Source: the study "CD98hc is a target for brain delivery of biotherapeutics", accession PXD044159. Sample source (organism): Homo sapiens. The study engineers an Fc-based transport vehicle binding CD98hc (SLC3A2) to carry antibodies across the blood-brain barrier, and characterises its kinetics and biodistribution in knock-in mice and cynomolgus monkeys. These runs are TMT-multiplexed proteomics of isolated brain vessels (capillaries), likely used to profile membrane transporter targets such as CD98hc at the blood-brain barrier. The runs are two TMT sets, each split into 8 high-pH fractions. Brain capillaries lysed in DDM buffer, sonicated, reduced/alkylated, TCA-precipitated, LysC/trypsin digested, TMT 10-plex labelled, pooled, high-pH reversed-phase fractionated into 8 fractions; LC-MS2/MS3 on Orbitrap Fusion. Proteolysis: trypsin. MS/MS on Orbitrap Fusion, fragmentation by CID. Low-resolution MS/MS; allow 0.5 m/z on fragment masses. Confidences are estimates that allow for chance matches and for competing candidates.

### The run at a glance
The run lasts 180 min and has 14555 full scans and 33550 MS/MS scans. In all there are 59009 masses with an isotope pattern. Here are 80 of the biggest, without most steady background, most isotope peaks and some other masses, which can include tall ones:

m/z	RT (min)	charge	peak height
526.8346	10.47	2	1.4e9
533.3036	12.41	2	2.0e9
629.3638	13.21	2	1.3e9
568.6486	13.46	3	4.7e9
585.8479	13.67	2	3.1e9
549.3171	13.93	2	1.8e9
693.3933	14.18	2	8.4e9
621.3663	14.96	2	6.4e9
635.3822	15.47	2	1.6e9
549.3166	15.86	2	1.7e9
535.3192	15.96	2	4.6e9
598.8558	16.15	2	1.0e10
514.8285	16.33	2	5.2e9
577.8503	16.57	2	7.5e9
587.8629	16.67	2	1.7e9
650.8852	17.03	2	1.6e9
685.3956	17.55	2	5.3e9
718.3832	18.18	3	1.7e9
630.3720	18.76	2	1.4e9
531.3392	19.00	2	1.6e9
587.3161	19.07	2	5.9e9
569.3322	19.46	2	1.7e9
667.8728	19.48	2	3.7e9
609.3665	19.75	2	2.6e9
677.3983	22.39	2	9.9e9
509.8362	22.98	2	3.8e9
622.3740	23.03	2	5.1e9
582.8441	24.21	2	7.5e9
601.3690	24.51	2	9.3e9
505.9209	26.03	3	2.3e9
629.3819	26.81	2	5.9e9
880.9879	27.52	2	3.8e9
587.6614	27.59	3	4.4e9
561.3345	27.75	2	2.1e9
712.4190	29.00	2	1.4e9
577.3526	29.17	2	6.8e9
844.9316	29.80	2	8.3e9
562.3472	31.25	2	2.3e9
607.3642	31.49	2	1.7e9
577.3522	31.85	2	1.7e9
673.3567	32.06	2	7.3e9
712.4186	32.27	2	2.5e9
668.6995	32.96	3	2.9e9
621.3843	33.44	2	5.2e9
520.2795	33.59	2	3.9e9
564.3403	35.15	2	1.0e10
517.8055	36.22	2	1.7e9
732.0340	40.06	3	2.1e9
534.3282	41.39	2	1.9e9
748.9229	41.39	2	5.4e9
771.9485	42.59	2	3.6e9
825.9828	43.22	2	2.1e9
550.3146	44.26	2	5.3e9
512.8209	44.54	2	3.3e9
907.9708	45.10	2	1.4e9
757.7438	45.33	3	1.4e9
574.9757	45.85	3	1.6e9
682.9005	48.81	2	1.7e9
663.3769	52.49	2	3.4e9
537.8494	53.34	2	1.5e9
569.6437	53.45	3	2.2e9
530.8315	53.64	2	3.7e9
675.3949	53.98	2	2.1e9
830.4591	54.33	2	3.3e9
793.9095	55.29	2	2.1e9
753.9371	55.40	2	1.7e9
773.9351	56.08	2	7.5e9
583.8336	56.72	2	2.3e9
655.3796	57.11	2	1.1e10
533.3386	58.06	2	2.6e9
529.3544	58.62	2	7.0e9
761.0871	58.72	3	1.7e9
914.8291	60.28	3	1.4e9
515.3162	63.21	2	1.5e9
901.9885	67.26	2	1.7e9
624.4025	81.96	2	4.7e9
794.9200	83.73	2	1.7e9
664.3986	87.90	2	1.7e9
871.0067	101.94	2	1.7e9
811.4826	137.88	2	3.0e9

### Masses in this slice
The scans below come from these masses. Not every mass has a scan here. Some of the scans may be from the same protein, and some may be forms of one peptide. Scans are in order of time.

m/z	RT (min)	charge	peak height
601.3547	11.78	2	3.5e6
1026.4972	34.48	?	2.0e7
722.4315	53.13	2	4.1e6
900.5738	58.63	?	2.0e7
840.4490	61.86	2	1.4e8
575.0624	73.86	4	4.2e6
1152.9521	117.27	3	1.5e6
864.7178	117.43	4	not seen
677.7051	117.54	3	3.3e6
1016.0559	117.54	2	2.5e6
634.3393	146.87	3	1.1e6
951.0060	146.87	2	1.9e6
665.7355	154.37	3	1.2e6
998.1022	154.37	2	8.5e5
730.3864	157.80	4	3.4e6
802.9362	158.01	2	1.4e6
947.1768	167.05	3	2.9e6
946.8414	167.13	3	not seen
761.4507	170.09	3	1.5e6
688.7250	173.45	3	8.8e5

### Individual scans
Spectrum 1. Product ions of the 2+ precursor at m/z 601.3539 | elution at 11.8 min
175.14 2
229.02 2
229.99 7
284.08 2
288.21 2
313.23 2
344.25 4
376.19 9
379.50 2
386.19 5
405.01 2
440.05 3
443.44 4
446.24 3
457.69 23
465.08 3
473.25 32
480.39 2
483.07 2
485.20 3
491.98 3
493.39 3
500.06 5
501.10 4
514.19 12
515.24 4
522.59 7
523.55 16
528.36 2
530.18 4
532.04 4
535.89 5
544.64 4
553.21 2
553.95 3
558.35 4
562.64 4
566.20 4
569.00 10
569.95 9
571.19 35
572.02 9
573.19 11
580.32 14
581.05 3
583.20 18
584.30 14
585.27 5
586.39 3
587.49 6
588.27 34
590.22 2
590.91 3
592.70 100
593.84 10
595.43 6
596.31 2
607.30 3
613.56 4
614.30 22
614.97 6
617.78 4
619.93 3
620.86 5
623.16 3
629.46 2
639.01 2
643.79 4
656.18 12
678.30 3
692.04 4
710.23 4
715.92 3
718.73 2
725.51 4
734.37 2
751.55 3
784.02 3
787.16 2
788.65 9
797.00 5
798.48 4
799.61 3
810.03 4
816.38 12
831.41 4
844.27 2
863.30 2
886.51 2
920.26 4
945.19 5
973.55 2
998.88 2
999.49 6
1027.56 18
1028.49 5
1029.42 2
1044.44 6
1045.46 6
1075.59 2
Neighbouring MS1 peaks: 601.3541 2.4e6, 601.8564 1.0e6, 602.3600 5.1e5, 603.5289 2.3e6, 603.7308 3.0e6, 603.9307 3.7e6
Fragment assignments:
| m/z | ion |
|---|---|
| 175.14 | y1 +R |
| 288.21 | y2 +I |
| 588.27 | y4 +HY |
| 816.38 | y6 +VE |
| 386.19 | b1 +(+229.16)-R |
| 485.20 | b2 +V |
| 614.30 | b3 +E |
| 376.19 | b4^2 +H |
| 457.69 | b5^2 +Y |
| 1027.56 | b6 +I |
| 514.19 | b6^2 |
| 571.19 | y4-NH3 |
| 798.48 | y6-H2O |
| 734.37 | b4-NH3 |
| 592.70 | p-H2O^2 |
| 572.02 | y4-NH3 M+1 |
| 1028.49 | b6 M+1 |
Candidates: {"(+229.16)-RVEHYIR": "90%"}

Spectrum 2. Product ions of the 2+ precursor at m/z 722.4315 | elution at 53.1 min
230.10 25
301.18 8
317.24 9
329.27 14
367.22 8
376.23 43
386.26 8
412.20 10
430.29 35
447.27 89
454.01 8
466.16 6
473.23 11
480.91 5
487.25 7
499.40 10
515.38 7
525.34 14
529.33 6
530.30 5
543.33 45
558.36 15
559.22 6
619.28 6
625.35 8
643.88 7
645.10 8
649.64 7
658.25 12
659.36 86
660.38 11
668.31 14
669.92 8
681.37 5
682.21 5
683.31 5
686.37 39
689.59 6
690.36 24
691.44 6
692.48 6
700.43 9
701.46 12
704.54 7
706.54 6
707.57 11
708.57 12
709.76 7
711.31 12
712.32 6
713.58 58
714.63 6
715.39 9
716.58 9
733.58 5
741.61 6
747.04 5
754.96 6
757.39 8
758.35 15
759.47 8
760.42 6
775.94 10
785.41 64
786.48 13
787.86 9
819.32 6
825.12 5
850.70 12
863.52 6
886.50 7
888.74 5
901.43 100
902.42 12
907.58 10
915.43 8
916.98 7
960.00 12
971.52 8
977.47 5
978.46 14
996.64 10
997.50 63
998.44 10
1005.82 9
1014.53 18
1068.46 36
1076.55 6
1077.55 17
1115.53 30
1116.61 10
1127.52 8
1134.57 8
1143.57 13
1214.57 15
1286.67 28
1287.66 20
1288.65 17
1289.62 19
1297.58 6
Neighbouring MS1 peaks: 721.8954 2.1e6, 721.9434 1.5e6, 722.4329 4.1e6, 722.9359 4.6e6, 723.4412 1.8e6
Fragment assignments:
| m/z | ion |
|---|---|
| 376.23 | y1 +K(+229.16) |
| 447.27 | y2 +A |
| 659.36 | y4 +PD |
| 758.35 | y5 +V |
| 886.50 | y6 +Q |
| 1014.53 | y8 +GA |
| 317.24 | b1 +(+229.16)-S |
| 430.29 | b2 +L |
| 487.25 | b3 +G |
| 558.36 | b4 +A |
| 686.37 | b5 +Q |
| 785.41 | b6 +V |
| 997.50 | b8 +PD |
| 1068.46 | b9 +A |
| 412.20 | b2-H2O |
| 668.31 | b5-H2O |
| 757.39 | a6 |
| 713.58 | p-H2O^2 |
| 559.22 | b4 M+1 |
| 660.38 | y4 M+1 |
| 759.47 | y5 M+1 |
| 786.48 | b6 M+1 |
| 998.44 | b8 M+1 |
Candidates: {"(+229.16)-SLGAQVPDAK(+229.16)": "99%"}

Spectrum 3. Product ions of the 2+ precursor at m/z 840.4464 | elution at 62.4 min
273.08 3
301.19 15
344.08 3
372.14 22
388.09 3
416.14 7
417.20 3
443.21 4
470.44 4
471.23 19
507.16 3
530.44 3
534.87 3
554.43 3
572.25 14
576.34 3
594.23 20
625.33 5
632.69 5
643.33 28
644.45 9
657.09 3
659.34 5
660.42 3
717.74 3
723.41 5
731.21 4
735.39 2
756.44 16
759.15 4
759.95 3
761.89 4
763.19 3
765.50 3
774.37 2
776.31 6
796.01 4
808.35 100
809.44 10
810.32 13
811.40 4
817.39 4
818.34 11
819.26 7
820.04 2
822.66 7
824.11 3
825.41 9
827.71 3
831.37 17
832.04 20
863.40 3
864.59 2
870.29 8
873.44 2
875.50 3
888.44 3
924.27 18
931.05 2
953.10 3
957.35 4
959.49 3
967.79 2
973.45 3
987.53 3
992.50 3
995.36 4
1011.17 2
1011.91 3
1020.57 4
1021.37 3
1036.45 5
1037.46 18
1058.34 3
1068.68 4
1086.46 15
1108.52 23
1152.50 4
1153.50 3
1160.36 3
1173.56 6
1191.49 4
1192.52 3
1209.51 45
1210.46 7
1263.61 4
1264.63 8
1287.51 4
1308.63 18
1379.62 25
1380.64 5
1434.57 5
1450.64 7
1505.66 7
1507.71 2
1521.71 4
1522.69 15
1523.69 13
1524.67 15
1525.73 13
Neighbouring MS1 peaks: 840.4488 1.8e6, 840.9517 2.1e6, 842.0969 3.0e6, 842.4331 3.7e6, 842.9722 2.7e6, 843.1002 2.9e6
Fragment assignments:
| m/z | ion |
|---|---|
| 507.16 | y4 |
| 594.23 | y5 +S |
| 723.41 | y6 +E |
| 810.32 | y7 +S |
| 924.27 | y8 +N |
| 1037.46 | y9 +L |
| 1108.52 | y10 +A |
| 1209.51 | y11 +T |
| 1308.63 | y12 +V |
| 1379.62 | y13 +A |
| 301.19 | b1 +(+229.16)-A |
| 372.14 | b2 +A |
| 471.23 | b3 +V |
| 572.25 | b4 +T |
| 643.33 | b5 +A |
| 756.44 | b6 +L |
| 1086.46 | b9 +NSE |
| 1173.56 | b10 +S |
| 1505.66 | b13 +NFA |
| 1191.49 | y11-H2O |
| 625.33 | b5-H2O |
| 273.08 | a1 |
| 443.21 | a3 |
| 831.37 | p-H2O^2 |
| 644.45 | b5 M+1 |
| 811.40 | y7 M+1 |
| 1210.46 | y11 M+1 |
| 1380.64 | y13 M+1 |
Candidates: {"(+229.16)-AAVTALNSESNFAR": "99%"}

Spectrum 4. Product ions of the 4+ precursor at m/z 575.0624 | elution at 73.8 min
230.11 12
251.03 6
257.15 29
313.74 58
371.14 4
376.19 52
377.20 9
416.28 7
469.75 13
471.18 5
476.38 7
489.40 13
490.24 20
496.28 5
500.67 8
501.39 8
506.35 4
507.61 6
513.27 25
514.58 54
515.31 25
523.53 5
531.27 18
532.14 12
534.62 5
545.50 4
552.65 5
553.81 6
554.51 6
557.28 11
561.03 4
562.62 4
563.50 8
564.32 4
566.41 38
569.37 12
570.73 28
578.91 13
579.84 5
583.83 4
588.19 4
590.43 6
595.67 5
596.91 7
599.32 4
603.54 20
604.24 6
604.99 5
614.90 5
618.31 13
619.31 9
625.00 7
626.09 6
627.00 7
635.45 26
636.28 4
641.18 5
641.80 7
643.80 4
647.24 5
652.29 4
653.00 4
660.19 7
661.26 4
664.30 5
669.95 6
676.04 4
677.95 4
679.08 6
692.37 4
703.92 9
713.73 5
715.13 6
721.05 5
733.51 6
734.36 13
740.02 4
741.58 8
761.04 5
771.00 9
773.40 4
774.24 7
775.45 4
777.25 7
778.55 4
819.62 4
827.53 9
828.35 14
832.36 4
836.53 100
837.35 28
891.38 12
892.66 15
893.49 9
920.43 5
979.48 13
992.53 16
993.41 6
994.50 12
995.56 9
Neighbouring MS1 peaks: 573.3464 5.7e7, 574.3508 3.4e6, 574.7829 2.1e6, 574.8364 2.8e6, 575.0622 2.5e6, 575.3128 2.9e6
Fragment assignments:
| m/z | ion |
|---|---|
| 376.19 | y1 +K(+229.16) |
| 513.27 | y2 +H |
| 257.15 | y2^2 |
| 313.74 | y3^2 +I |
| 741.58 | y4 +D |
| 578.91 | y8^2 |
| 635.45 | y9^2 +I |
| 703.92 | y10^2 +H |
| 469.75 | y10^3 |
| 603.54 | y14^3 |
| 490.24 | b2 +(+229.16)-ME |
| 664.30 | b4 +SS |
| 891.38 | b6 +IN |
| 514.58 | b7^2 +H |
| 836.53 | b13^2 |
| 827.53 | b13-H2O^2 |
| 570.73 | p-H2O^4 |
| 377.20 | y1 M+1 |
Candidates: {"(+229.16)-MESSINHISQTVDIHK(+229.16)": "99%"}

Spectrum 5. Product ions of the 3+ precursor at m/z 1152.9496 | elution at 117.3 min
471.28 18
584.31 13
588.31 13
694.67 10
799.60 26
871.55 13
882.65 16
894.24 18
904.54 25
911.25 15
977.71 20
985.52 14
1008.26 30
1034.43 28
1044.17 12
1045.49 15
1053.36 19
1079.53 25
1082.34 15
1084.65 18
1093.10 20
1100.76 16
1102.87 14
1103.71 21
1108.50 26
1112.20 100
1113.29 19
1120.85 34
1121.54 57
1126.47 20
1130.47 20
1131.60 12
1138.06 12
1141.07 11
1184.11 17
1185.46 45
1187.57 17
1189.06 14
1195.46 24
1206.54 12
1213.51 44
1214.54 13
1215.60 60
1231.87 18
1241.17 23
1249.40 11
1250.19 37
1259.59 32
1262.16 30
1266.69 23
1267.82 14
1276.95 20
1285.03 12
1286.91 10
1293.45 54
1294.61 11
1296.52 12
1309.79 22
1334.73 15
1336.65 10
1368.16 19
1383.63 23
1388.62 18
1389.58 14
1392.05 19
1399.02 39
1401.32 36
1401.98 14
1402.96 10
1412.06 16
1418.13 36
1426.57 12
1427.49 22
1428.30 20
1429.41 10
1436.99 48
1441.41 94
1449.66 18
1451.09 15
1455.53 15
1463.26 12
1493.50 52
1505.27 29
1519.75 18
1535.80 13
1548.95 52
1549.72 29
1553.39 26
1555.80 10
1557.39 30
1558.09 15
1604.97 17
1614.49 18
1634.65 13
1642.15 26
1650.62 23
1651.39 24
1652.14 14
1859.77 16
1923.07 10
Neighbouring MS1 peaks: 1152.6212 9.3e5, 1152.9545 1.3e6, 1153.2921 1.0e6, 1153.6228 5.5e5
Fragment assignments:
| m/z | ion |
|---|---|
| 904.54 | y6 |
| 1130.47 | y8 +PE |
| 1231.87 | y9 +T |
| 1008.26 | y16^2 |
| 1121.54 | y18^2 +PE |
| 1206.54 | y20^2 +GI |
| 1293.45 | y22^2 +SS |
| 1401.32 | y24^2 +SE |
| 1436.99 | y25^2 +A |
| 1493.50 | y26^2 +I |
| 1557.39 | y27^2 +Q |
| 471.28 | b2 +(+229.16)-IQ |
| 584.31 | b3 +I |
| 871.55 | b6 +ASE |
| 1045.49 | b8 +SS |
| 1215.60 | b10 +GI |
| 977.71 | b16^2 |
| 1034.43 | b17^2 +L |
| 1276.95 | b22^2 |
| 1441.41 | b25^2 +SIE |
| 1505.27 | b26^2 +Q |
| 1112.20 | y18-H2O^2 |
| 799.60 | b13^2 or y5-H2O |
| 1084.65 | b18^2 or b9-H2O |
| 1131.60 | y8 M+1 |
Candidates: {"(+229.16)-IQIASESSGIPERPC(+57.02)VLTGTPESIEQAK(+229.16) as its M+1 isotope": "75%", "none of these": "25%"}

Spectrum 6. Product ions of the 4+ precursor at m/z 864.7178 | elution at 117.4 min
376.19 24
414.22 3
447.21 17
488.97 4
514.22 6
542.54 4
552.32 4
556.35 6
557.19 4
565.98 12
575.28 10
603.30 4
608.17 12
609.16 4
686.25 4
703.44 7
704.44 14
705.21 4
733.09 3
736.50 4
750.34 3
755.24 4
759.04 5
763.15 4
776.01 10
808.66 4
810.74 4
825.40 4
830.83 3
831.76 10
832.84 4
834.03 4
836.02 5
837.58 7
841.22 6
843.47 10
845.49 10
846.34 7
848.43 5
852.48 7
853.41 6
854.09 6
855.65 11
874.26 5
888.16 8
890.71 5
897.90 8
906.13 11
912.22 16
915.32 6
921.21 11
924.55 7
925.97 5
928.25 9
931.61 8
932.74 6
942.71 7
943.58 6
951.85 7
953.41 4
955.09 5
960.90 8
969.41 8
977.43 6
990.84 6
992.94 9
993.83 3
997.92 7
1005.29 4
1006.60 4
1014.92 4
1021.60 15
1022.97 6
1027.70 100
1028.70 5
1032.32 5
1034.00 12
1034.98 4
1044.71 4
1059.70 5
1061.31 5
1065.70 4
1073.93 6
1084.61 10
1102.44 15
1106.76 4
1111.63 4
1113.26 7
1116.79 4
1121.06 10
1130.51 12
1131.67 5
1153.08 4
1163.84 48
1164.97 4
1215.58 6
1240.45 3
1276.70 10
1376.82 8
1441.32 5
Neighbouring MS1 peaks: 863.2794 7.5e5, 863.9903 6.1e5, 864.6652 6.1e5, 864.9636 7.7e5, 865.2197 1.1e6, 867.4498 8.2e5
Fragment assignments:
| m/z | ion |
|---|---|
| 376.19 | y1 +K(+229.16) |
| 447.21 | y2 +A |
| 575.28 | y3 +Q |
| 704.44 | y4 +E |
| 1130.51 | y8 |
| 565.98 | y8^2 |
| 1121.06 | y18^2 |
| 1102.44 | b9 |
| 1215.58 | b10 +I |
| 928.25 | b15^2 |
| 977.43 | b16^2 +V |
| 1034.00 | b17^2 +L |
| 1084.61 | b18^2 +T |
| 1163.84 | b20^2 +GT |
| 1276.70 | b22^2 +PE |
| 1376.82 | b24^2 +SI |
| 556.35 | a3 |
| 843.47 | a6 |
| 1131.67 | y8 M+1 |
Candidates: {"(+229.16)-IQIASESSGIPERPC(+57.02)VLTGTPESIEQAK(+229.16)": "99%"}

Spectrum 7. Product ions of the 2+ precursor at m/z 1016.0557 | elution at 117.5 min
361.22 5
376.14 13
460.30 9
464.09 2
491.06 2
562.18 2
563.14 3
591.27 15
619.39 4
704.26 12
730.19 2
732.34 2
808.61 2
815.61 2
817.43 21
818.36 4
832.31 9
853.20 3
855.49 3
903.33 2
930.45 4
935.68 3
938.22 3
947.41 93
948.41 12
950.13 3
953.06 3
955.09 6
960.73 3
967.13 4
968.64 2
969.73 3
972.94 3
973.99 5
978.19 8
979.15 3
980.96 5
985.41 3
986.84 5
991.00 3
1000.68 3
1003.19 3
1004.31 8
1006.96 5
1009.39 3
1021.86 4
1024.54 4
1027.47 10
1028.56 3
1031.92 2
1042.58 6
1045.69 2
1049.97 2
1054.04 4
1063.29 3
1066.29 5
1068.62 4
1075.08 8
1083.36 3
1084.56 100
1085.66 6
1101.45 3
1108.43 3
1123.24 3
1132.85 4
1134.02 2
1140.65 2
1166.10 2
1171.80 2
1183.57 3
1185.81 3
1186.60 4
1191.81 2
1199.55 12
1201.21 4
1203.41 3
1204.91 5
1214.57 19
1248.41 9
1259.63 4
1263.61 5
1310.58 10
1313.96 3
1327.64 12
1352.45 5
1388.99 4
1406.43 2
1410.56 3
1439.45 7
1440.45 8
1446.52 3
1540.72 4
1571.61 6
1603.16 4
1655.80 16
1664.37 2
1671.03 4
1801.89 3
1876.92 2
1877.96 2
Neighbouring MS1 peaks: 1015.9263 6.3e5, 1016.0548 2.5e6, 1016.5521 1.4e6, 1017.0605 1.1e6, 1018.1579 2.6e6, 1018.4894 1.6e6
Fragment assignments:
| m/z | ion |
|---|---|
| 376.14 | y1 +K(+229.16) |
| 562.18 | y3 +AD |
| 619.39 | y4 +G |
| 817.43 | y6 +PT |
| 1027.47 | y8 +PL |
| 1084.56 | y9 +G |
| 1199.55 | y10 +D |
| 1327.64 | y11 +Q |
| 361.22 | b1 +(+229.16)-M |
| 460.30 | b2 +V |
| 591.27 | b3 +M |
| 704.26 | b4 +I |
| 832.31 | b5 +Q |
| 947.41 | b6 +D |
| 1004.31 | b7 +G |
| 1101.45 | b8 +P |
| 1214.57 | b9 +L |
| 1540.72 | b13 |
| 1655.80 | b14 +D |
| 1310.58 | y11-NH3 |
| 1186.60 | a9 |
| 1006.96 | p-H2O^2 |
| 818.36 | y6 M+1 |
| 948.41 | b6 M+1 |
| 1028.56 | y8 M+1 |
| 1085.66 | y9 M+1 |
Candidates: {"(+229.16)-MVMIQDGPLPTGADK(+229.16)": "99%"}

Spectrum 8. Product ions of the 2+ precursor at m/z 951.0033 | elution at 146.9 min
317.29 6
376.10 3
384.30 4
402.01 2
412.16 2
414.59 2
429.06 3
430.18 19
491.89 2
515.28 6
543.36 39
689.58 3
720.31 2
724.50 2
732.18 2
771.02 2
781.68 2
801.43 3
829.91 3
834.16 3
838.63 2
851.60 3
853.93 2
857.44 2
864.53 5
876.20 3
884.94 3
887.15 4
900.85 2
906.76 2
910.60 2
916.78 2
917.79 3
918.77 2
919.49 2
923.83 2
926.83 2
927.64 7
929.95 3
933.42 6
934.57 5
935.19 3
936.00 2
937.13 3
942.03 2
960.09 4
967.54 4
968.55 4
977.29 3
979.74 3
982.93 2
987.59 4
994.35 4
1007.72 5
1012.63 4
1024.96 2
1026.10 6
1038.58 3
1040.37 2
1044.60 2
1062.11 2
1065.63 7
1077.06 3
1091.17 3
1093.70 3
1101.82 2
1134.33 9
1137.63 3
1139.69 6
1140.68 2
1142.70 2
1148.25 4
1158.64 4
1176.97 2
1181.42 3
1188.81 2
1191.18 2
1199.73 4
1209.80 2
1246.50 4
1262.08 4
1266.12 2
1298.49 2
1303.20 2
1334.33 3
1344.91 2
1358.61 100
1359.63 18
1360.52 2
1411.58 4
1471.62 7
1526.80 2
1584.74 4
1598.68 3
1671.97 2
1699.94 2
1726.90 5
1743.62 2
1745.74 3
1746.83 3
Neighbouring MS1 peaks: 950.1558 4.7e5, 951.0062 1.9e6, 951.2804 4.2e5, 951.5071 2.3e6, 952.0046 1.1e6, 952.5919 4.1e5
Fragment assignments:
| m/z | ion |
|---|---|
| 857.44 | y6 |
| 1358.61 | y10 |
| 1471.62 | y11 +I |
| 1584.74 | y12 +L |
| 317.29 | b1 +(+229.16)-S |
| 430.18 | b2 +L |
| 543.36 | b3 +I |
| 1044.60 | b7 |
| 1158.64 | b8 +N |
| 1726.90 | b12 |
| 412.16 | b2-H2O |
| 515.28 | a3 |
| 1359.63 | y10 M+1 |
Candidates: {"(+229.16)-SLIPLYQNFYEER": "99%"}

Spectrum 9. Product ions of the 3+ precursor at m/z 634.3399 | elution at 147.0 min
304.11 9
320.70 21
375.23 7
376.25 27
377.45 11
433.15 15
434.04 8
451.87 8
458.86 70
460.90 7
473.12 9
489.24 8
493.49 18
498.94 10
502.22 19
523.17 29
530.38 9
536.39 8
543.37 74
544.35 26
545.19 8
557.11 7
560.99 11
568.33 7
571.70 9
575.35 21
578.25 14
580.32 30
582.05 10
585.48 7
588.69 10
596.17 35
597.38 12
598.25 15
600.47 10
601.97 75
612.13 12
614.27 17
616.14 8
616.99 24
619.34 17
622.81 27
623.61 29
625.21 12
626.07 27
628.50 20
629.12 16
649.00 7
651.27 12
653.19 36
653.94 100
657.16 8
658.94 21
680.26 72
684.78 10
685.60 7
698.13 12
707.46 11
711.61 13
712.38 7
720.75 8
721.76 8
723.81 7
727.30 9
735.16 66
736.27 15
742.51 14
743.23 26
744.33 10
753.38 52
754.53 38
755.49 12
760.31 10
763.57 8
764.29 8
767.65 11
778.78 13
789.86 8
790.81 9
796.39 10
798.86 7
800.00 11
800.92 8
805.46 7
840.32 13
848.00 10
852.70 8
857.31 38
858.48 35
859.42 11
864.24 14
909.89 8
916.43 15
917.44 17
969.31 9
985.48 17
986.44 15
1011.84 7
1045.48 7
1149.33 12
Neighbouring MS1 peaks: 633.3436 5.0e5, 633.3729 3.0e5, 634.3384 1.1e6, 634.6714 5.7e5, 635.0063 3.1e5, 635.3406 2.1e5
Fragment assignments:
| m/z | ion |
|---|---|
| 304.11 | y2 +ER |
| 433.15 | y3 +E |
| 596.17 | y4 +Y |
| 743.23 | y5 +F |
| 857.31 | y6 +N |
| 680.26 | y10^2 |
| 543.37 | b3 +(+229.16)-SLI |
| 753.38 | b5 +PL |
| 916.43 | b6 +Y |
| 458.86 | b6^2 |
| 580.32 | b8^2 +QN |
| 653.19 | b9^2 +F |
| 735.16 | b10^2 +Y |
| 544.35 | b3 M+1 |
| 744.33 | y5 M+1 |
Candidates: {"(+229.16)-SLIPLYQNFYEER": "99%"}

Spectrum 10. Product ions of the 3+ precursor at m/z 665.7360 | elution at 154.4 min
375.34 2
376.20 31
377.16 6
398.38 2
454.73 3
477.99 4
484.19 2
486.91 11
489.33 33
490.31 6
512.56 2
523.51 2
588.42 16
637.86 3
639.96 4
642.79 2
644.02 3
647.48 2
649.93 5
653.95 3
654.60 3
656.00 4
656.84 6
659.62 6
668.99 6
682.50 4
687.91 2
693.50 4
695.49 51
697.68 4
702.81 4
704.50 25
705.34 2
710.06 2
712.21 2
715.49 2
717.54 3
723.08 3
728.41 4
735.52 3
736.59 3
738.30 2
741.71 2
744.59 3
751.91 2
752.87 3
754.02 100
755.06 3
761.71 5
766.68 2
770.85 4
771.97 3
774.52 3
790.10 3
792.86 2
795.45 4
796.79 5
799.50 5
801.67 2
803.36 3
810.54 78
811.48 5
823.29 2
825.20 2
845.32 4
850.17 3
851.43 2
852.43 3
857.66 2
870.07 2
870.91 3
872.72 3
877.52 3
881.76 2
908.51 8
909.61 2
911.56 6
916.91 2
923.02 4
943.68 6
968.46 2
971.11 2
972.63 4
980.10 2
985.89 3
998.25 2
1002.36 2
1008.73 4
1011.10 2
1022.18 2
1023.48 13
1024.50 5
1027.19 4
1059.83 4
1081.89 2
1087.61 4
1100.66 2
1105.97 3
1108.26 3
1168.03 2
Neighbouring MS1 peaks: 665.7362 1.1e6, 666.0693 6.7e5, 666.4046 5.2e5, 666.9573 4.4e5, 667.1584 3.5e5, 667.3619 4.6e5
Fragment assignments:
| m/z | ion |
|---|---|
| 376.20 | y1 +K(+229.16) |
| 489.33 | y2 +L |
| 588.42 | y3 +V |
| 972.63 | y7 |
| 486.91 | y7^2 |
| 1087.61 | y8 +D |
| 795.45 | b5 |
| 908.51 | b6 +L |
| 1023.48 | b7 +D |
| 704.50 | b11^2 |
| 754.02 | b12^2 +V |
| 810.54 | b13^2 +L |
| 695.49 | b11-H2O^2 |
| 377.16 | y1 M+1 |
| 490.31 | y2 M+1 |
| 909.61 | b6 M+1 |
| 1024.50 | b7 M+1 |
Candidates: {"(+229.16)-PQNLLLDPDTAVLK(+229.16)": "99%"}

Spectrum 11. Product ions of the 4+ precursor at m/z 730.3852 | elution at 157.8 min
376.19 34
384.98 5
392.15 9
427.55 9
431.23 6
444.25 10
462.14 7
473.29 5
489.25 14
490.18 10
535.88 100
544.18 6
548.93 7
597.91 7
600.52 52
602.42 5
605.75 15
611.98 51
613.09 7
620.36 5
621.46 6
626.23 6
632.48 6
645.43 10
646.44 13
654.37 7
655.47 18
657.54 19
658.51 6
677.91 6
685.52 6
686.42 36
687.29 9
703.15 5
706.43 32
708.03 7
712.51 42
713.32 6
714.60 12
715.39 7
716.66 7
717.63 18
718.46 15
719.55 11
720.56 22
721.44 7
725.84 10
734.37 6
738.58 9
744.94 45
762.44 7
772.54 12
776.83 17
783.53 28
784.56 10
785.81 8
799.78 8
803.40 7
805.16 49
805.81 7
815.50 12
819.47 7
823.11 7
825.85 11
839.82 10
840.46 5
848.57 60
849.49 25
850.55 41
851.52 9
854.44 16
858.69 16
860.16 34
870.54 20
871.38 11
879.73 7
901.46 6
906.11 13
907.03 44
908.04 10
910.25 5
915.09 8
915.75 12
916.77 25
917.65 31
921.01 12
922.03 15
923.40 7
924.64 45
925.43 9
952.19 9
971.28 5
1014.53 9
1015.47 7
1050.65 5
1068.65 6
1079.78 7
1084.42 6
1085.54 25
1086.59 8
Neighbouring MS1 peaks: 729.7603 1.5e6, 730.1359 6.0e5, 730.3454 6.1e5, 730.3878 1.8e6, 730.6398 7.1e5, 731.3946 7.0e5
Fragment assignments:
| m/z | ion |
|---|---|
| 376.19 | y1 +K(+229.16) |
| 686.42 | y4 +PNV |
| 535.88 | y7^2 +LRD |
| 600.52 | y8^2 +E |
| 805.16 | y11^2 +FFD |
| 848.57 | y12^2 +S |
| 712.51 | y16^3 |
| 444.25 | b2 +(+229.16)-LT |
| 654.37 | b4 +PL |
| 783.53 | b5 +E |
| 854.44 | b6 +A |
| 1014.53 | b7 +C(+57.02) |
| 1085.54 | b8 +A |
| 655.47 | b10^2 +HS |
| 860.16 | b13^2 +FFD |
| 924.64 | b14^2 +E |
| 744.94 | b17^3 +LRD |
| 646.44 | b10-H2O^2 |
| 611.98 | b9^2 or y13^3 |
| 725.84 | p-H2O^4 |
| 687.29 | y4 M+1 |
| 784.56 | b5 M+1 |
| 1015.47 | b7 M+1 |
| 1086.59 | b8 M+1 |
Candidates: {"(+229.16)-LTPLEAC(+57.02)AHSFFDELRDPNVK(+229.16) as its M+1 isotope": "90%"}

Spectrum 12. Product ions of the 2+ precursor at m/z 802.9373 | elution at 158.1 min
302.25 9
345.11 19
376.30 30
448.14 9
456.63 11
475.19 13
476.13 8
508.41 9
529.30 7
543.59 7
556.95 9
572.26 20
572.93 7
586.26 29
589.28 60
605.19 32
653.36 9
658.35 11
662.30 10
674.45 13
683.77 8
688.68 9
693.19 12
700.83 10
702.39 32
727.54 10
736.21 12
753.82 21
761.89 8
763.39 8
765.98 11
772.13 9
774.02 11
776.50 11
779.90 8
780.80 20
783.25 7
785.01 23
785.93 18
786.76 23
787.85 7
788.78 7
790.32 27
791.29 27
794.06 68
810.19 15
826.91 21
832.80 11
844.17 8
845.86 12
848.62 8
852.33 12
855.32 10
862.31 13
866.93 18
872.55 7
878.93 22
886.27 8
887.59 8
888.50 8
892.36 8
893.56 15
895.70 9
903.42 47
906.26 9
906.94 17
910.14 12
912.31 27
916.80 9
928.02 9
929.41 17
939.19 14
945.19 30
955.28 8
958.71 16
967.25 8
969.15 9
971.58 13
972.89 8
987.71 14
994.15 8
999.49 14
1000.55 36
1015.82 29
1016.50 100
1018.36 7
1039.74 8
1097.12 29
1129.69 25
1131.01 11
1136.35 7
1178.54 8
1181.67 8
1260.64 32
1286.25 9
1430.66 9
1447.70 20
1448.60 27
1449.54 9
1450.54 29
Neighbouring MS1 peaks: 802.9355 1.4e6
Fragment assignments:
| m/z | ion |
|---|---|
| 589.28 | y5 |
| 702.39 | y6 +L |
| 929.41 | y8 +NL |
| 1000.55 | y9 +A |
| 1129.69 | y10 +E |
| 1260.64 | y11 +M |
| 345.11 | b1 +(+229.16)-D |
| 605.19 | b3 +ME |
| 790.32 | b5 +AN |
| 903.42 | b6 +L |
| 1016.50 | b7 +L |
| 1430.66 | b11 |
| 475.19 | y4-NH3 |
| 572.26 | y5-NH3 |
| 658.35 | b4-H2O |
| 886.27 | b6-NH3 |
| 999.49 | b7-NH3 |
| 448.14 | a2 |
| 794.06 | p-H2O^2 |
Candidates: {"(+229.16)-DMEANLLPGFLR": "99%"}

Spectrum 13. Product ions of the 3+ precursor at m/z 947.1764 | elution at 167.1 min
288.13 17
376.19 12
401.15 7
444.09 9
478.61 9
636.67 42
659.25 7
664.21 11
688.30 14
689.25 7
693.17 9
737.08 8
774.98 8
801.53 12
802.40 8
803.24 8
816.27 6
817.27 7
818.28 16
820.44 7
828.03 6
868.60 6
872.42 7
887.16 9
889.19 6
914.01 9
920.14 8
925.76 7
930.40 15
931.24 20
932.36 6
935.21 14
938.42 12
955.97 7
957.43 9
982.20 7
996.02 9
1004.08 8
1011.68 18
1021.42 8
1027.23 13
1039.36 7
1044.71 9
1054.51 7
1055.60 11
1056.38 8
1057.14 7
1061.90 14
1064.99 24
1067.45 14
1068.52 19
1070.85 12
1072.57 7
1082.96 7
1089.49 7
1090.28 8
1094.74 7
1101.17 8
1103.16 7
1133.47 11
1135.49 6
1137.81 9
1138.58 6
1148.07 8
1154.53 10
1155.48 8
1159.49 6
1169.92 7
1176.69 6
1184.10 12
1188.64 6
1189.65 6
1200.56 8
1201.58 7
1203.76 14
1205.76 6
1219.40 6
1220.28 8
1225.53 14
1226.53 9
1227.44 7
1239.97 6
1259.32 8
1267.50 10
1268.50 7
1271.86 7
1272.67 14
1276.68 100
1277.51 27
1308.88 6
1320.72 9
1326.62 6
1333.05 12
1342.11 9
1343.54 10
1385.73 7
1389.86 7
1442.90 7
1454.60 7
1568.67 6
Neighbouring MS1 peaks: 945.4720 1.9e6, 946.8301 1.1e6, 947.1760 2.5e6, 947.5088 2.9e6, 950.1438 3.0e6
Fragment assignments:
| m/z | ion |
|---|---|
| 288.13 | y2 +LR |
| 817.27 | y7 |
| 930.40 | y8 +L |
| 1067.45 | y9 +H |
| 1154.53 | y10 +S |
| 1225.53 | y11 +A |
| 1326.62 | y12 +T |
| 664.21 | y12^2 |
| 1454.60 | y13 +Q |
| 1176.69 | y22^2 |
| 688.30 | b4 |
| 801.53 | b5 +L |
| 872.42 | b6 +A |
| 1072.57 | b8 +TV |
| 1272.67 | b10 +Q(+0.98)A |
| 636.67 | b10^2 |
| 1385.73 | b11 +L |
| 887.16 | b15^2 |
| 1055.60 | b18^2 +HLS |
| 1184.10 | b20^2 +QQ |
| 1276.68 | b22^2 +AD |
| 1333.05 | b23^2 +L |
| 1054.51 | b8-H2O |
| 689.25 | b4 M+1 |
| 802.40 | b5 M+1 |
| 1155.48 | y10 M+1 |
| 1226.53 | y11 M+1 |
Candidates: {"(+229.16)-EETVLATVQ(+0.98)ALQTASHLSQQADLR": "65%", "(+229.16)-EETVLATVQALQ(+0.98)TASHLSQQADLR": "10%", "(+229.16)-EETVLATVQALQTASHLSQQ(+0.98)ADLR": "5%", "(+229.16)-EETVLATVQALQTASHLSQ(+0.98)QADLR": "5%"}
The doubt is over which residue is modified.

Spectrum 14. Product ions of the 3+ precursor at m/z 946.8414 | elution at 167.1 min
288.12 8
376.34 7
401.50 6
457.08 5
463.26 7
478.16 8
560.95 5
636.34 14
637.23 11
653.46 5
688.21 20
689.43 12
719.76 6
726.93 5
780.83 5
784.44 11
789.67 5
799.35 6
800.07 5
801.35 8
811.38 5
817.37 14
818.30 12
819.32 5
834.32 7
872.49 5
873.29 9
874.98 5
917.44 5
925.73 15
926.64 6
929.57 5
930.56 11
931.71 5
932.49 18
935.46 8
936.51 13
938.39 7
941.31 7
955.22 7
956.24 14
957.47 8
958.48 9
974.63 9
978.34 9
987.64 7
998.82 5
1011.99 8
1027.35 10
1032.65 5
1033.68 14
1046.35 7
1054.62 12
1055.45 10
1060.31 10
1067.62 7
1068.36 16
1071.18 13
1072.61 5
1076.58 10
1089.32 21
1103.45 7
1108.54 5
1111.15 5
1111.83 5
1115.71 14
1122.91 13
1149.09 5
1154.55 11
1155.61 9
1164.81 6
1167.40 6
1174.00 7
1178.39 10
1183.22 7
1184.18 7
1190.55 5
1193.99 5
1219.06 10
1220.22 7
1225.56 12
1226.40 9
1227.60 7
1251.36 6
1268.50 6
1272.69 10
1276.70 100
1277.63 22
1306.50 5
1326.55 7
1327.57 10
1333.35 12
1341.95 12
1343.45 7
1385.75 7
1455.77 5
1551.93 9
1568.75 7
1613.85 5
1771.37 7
Fragment assignments:
| m/z | ion |
|---|---|
| 288.12 | y2 +LR |
| 817.37 | y7 |
| 930.56 | y8 +L |
| 1154.55 | y10 +SH |
| 1225.56 | y11 +A |
| 1326.55 | y12 +T |
| 1076.58 | y20^2 |
| 688.21 | b4 |
| 801.35 | b5 +L |
| 872.49 | b6 +A |
| 1072.61 | b8 +TV |
| 636.34 | b10^2 +QA |
| 1613.85 | b13 +LQT |
| 955.22 | b16^2 +ASH |
| 1183.22 | b20^2 |
| 1219.06 | b21^2 +A |
| 799.35 | y7-H2O |
| 1054.62 | b8-H2O |
| 784.44 | y14^2 or y22^3 |
| 931.71 | y8 M+1 |
| 1155.61 | y10 M+1 |
| 1226.40 | y11 M+1 |
Candidates: {"(+229.16)-EETVLATVQALQTASHLSQQADLR": "99%"}

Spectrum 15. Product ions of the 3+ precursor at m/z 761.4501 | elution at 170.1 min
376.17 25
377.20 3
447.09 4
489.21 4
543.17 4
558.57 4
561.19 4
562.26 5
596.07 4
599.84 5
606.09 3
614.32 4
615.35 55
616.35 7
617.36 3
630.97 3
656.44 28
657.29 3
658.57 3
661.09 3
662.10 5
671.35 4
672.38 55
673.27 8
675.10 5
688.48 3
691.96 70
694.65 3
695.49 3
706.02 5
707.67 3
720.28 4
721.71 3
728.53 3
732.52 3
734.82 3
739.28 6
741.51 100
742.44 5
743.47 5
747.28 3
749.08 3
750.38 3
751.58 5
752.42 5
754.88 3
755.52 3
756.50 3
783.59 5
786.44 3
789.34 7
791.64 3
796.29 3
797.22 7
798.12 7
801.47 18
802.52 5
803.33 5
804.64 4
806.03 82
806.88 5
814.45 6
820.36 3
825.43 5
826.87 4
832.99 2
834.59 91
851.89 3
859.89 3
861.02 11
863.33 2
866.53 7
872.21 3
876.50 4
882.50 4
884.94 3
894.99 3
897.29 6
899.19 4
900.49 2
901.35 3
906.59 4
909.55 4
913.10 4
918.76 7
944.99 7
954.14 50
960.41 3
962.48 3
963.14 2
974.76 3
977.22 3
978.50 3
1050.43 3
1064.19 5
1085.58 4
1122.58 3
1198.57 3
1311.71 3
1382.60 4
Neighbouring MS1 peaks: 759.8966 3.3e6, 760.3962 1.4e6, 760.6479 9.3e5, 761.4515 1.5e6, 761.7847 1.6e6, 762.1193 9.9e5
Fragment assignments:
| m/z | ion |
|---|---|
| 376.17 | y1 +K(+229.16) |
| 615.35 | y4 +PAA |
| 672.38 | y5 +G |
| 801.47 | y6 +E |
| 900.49 | y7 +V |
| 561.19 | b3 +(+229.16)-TTE |
| 814.45 | b6 +PGV |
| 1085.58 | b9 +TGL |
| 1198.57 | b10 +L |
| 1311.71 | b11 +L |
| 691.96 | b12^2 +A |
| 741.51 | b13^2 +V |
| 806.03 | b14^2 +E |
| 834.59 | b15^2 +G |
| 954.14 | b18^2 +PAA |
| 882.50 | y7-H2O |
| 377.20 | y1 M+1 |
| 616.35 | y4 M+1 |
| 673.27 | y5 M+1 |
| 802.52 | y6 M+1 |
Candidates: {"(+229.16)-TTEPGVTGLLLAVEGPAAK(+229.16)": "99%"}

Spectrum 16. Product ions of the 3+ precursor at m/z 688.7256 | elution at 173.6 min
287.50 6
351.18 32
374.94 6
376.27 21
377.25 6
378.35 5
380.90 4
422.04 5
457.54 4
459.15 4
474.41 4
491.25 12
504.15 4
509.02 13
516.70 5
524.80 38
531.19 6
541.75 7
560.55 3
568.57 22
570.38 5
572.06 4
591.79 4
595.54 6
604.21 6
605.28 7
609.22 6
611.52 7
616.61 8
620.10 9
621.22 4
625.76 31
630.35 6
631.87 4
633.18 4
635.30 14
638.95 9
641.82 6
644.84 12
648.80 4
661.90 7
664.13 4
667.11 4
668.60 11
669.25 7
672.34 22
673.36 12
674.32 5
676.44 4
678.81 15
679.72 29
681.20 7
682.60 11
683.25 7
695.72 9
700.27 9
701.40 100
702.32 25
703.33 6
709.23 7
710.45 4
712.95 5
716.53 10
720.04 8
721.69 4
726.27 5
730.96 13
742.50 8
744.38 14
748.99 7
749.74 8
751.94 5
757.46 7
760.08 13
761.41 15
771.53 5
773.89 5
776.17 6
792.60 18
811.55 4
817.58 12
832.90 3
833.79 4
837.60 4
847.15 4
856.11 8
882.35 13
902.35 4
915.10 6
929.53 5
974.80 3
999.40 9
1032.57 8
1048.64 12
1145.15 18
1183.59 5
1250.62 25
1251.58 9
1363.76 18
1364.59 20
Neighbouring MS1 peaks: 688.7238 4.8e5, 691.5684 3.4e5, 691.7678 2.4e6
Fragment assignments:
| m/z | ion |
|---|---|
| 376.27 | y1 +K(+229.16) |
| 491.25 | y2 +D |
| 701.40 | y4 +PL |
| 351.18 | y4^2 |
| 929.53 | y6 +DL |
| 509.02 | y7^2 +S |
| 679.72 | y10^2 +LDL |
| 1048.64 | b7 |
| 524.80 | b7^2 |
| 568.57 | b8^2 +S |
| 1250.62 | b9 +D |
| 625.76 | b9^2 |
| 1363.76 | b10 +L |
| 730.96 | b11^2 +P |
| 377.25 | y1 M+1 |
| 702.32 | y4 M+1 |
| 1251.58 | b9 M+1 |
Candidates: {"(+229.16)-NLYSLDLSDLPLDK(+229.16)": "99%"}

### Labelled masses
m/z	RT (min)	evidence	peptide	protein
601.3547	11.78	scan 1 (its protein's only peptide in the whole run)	(+229.16)-RVEHYIR	HYAL2 (rests on one peptide)
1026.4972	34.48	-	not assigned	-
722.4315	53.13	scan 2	(+229.16)-SLGAQVPDAK(+229.16)	RPN2
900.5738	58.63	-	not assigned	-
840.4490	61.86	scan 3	(+229.16)-AAVTALNSESNFAR	CS
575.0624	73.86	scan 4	(+229.16)-MESSINHISQTVDIHK(+229.16)	ABI2 (or a close relative)
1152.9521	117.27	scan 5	(+229.16)-IQIASESSGIPERPC(+57.02)VLTGTPESIEQAK(+229.16) as its M+1 isotope (uncertain)	FUBP3, if the peptide is right
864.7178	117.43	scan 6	(+229.16)-IQIASESSGIPERPC(+57.02)VLTGTPESIEQAK(+229.16)	FUBP3
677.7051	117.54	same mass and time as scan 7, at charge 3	(+229.16)-MVMIQDGPLPTGADK(+229.16)	FUBP3
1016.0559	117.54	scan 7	(+229.16)-MVMIQDGPLPTGADK(+229.16)	FUBP3
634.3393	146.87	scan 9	(+229.16)-SLIPLYQNFYEER	RALGAPA1
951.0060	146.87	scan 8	(+229.16)-SLIPLYQNFYEER	RALGAPA1
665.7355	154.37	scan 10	(+229.16)-PQNLLLDPDTAVLK(+229.16)	GSK3B
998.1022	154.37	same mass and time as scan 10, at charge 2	(+229.16)-PQNLLLDPDTAVLK(+229.16)	GSK3B
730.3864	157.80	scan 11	(+229.16)-LTPLEAC(+57.02)AHSFFDELRDPNVK(+229.16) as its M+1 isotope	GSK3B
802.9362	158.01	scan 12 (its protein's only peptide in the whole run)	(+229.16)-DMEANLLPGFLR	ORC5 (rests on one peptide)
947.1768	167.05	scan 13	(+229.16)-EETVLATVQ(+0.98)ALQTASHLSQQADLR (site uncertain)	RPN2
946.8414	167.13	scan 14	(+229.16)-EETVLATVQALQTASHLSQQADLR	RPN2
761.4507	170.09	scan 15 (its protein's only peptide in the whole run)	(+229.16)-TTEPGVTGLLLAVEGPAAK(+229.16)	PDCD11 (rests on one peptide)
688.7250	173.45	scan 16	(+229.16)-NLYSLDLSDLPLDK(+229.16)	RALGAPA1

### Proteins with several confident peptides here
- Scans 2, 13 and 14: 2 peptides of Dolichyl-diphosphooligosaccharide--protein glycosyltransferase subunit 2 (RPN2, P04844). These scans cover residues 60-69 and 155-178 of its 631 residues.
- Scans 6 and 7: 2 peptides of Far upstream element-binding protein 3 (FUBP3, Q96I24). These scans cover residues 111-138 and 196-210 of its 572 residues. Scan 5 may belong here too.
- Scans 8, 9 and 16: 2 peptides of Ral GTPase-activating protein subunit alpha-1 (RALGAPA1, Q6GYQ0). These scans cover residues 676-689 and 1985-1997 of its 2036 residues.
- Scans 10 and 11: 2 peptides of Glycogen synthase kinase-3 beta (GSK3B, P49841). These scans cover residues 184-197 and 329-349 of its 420 residues.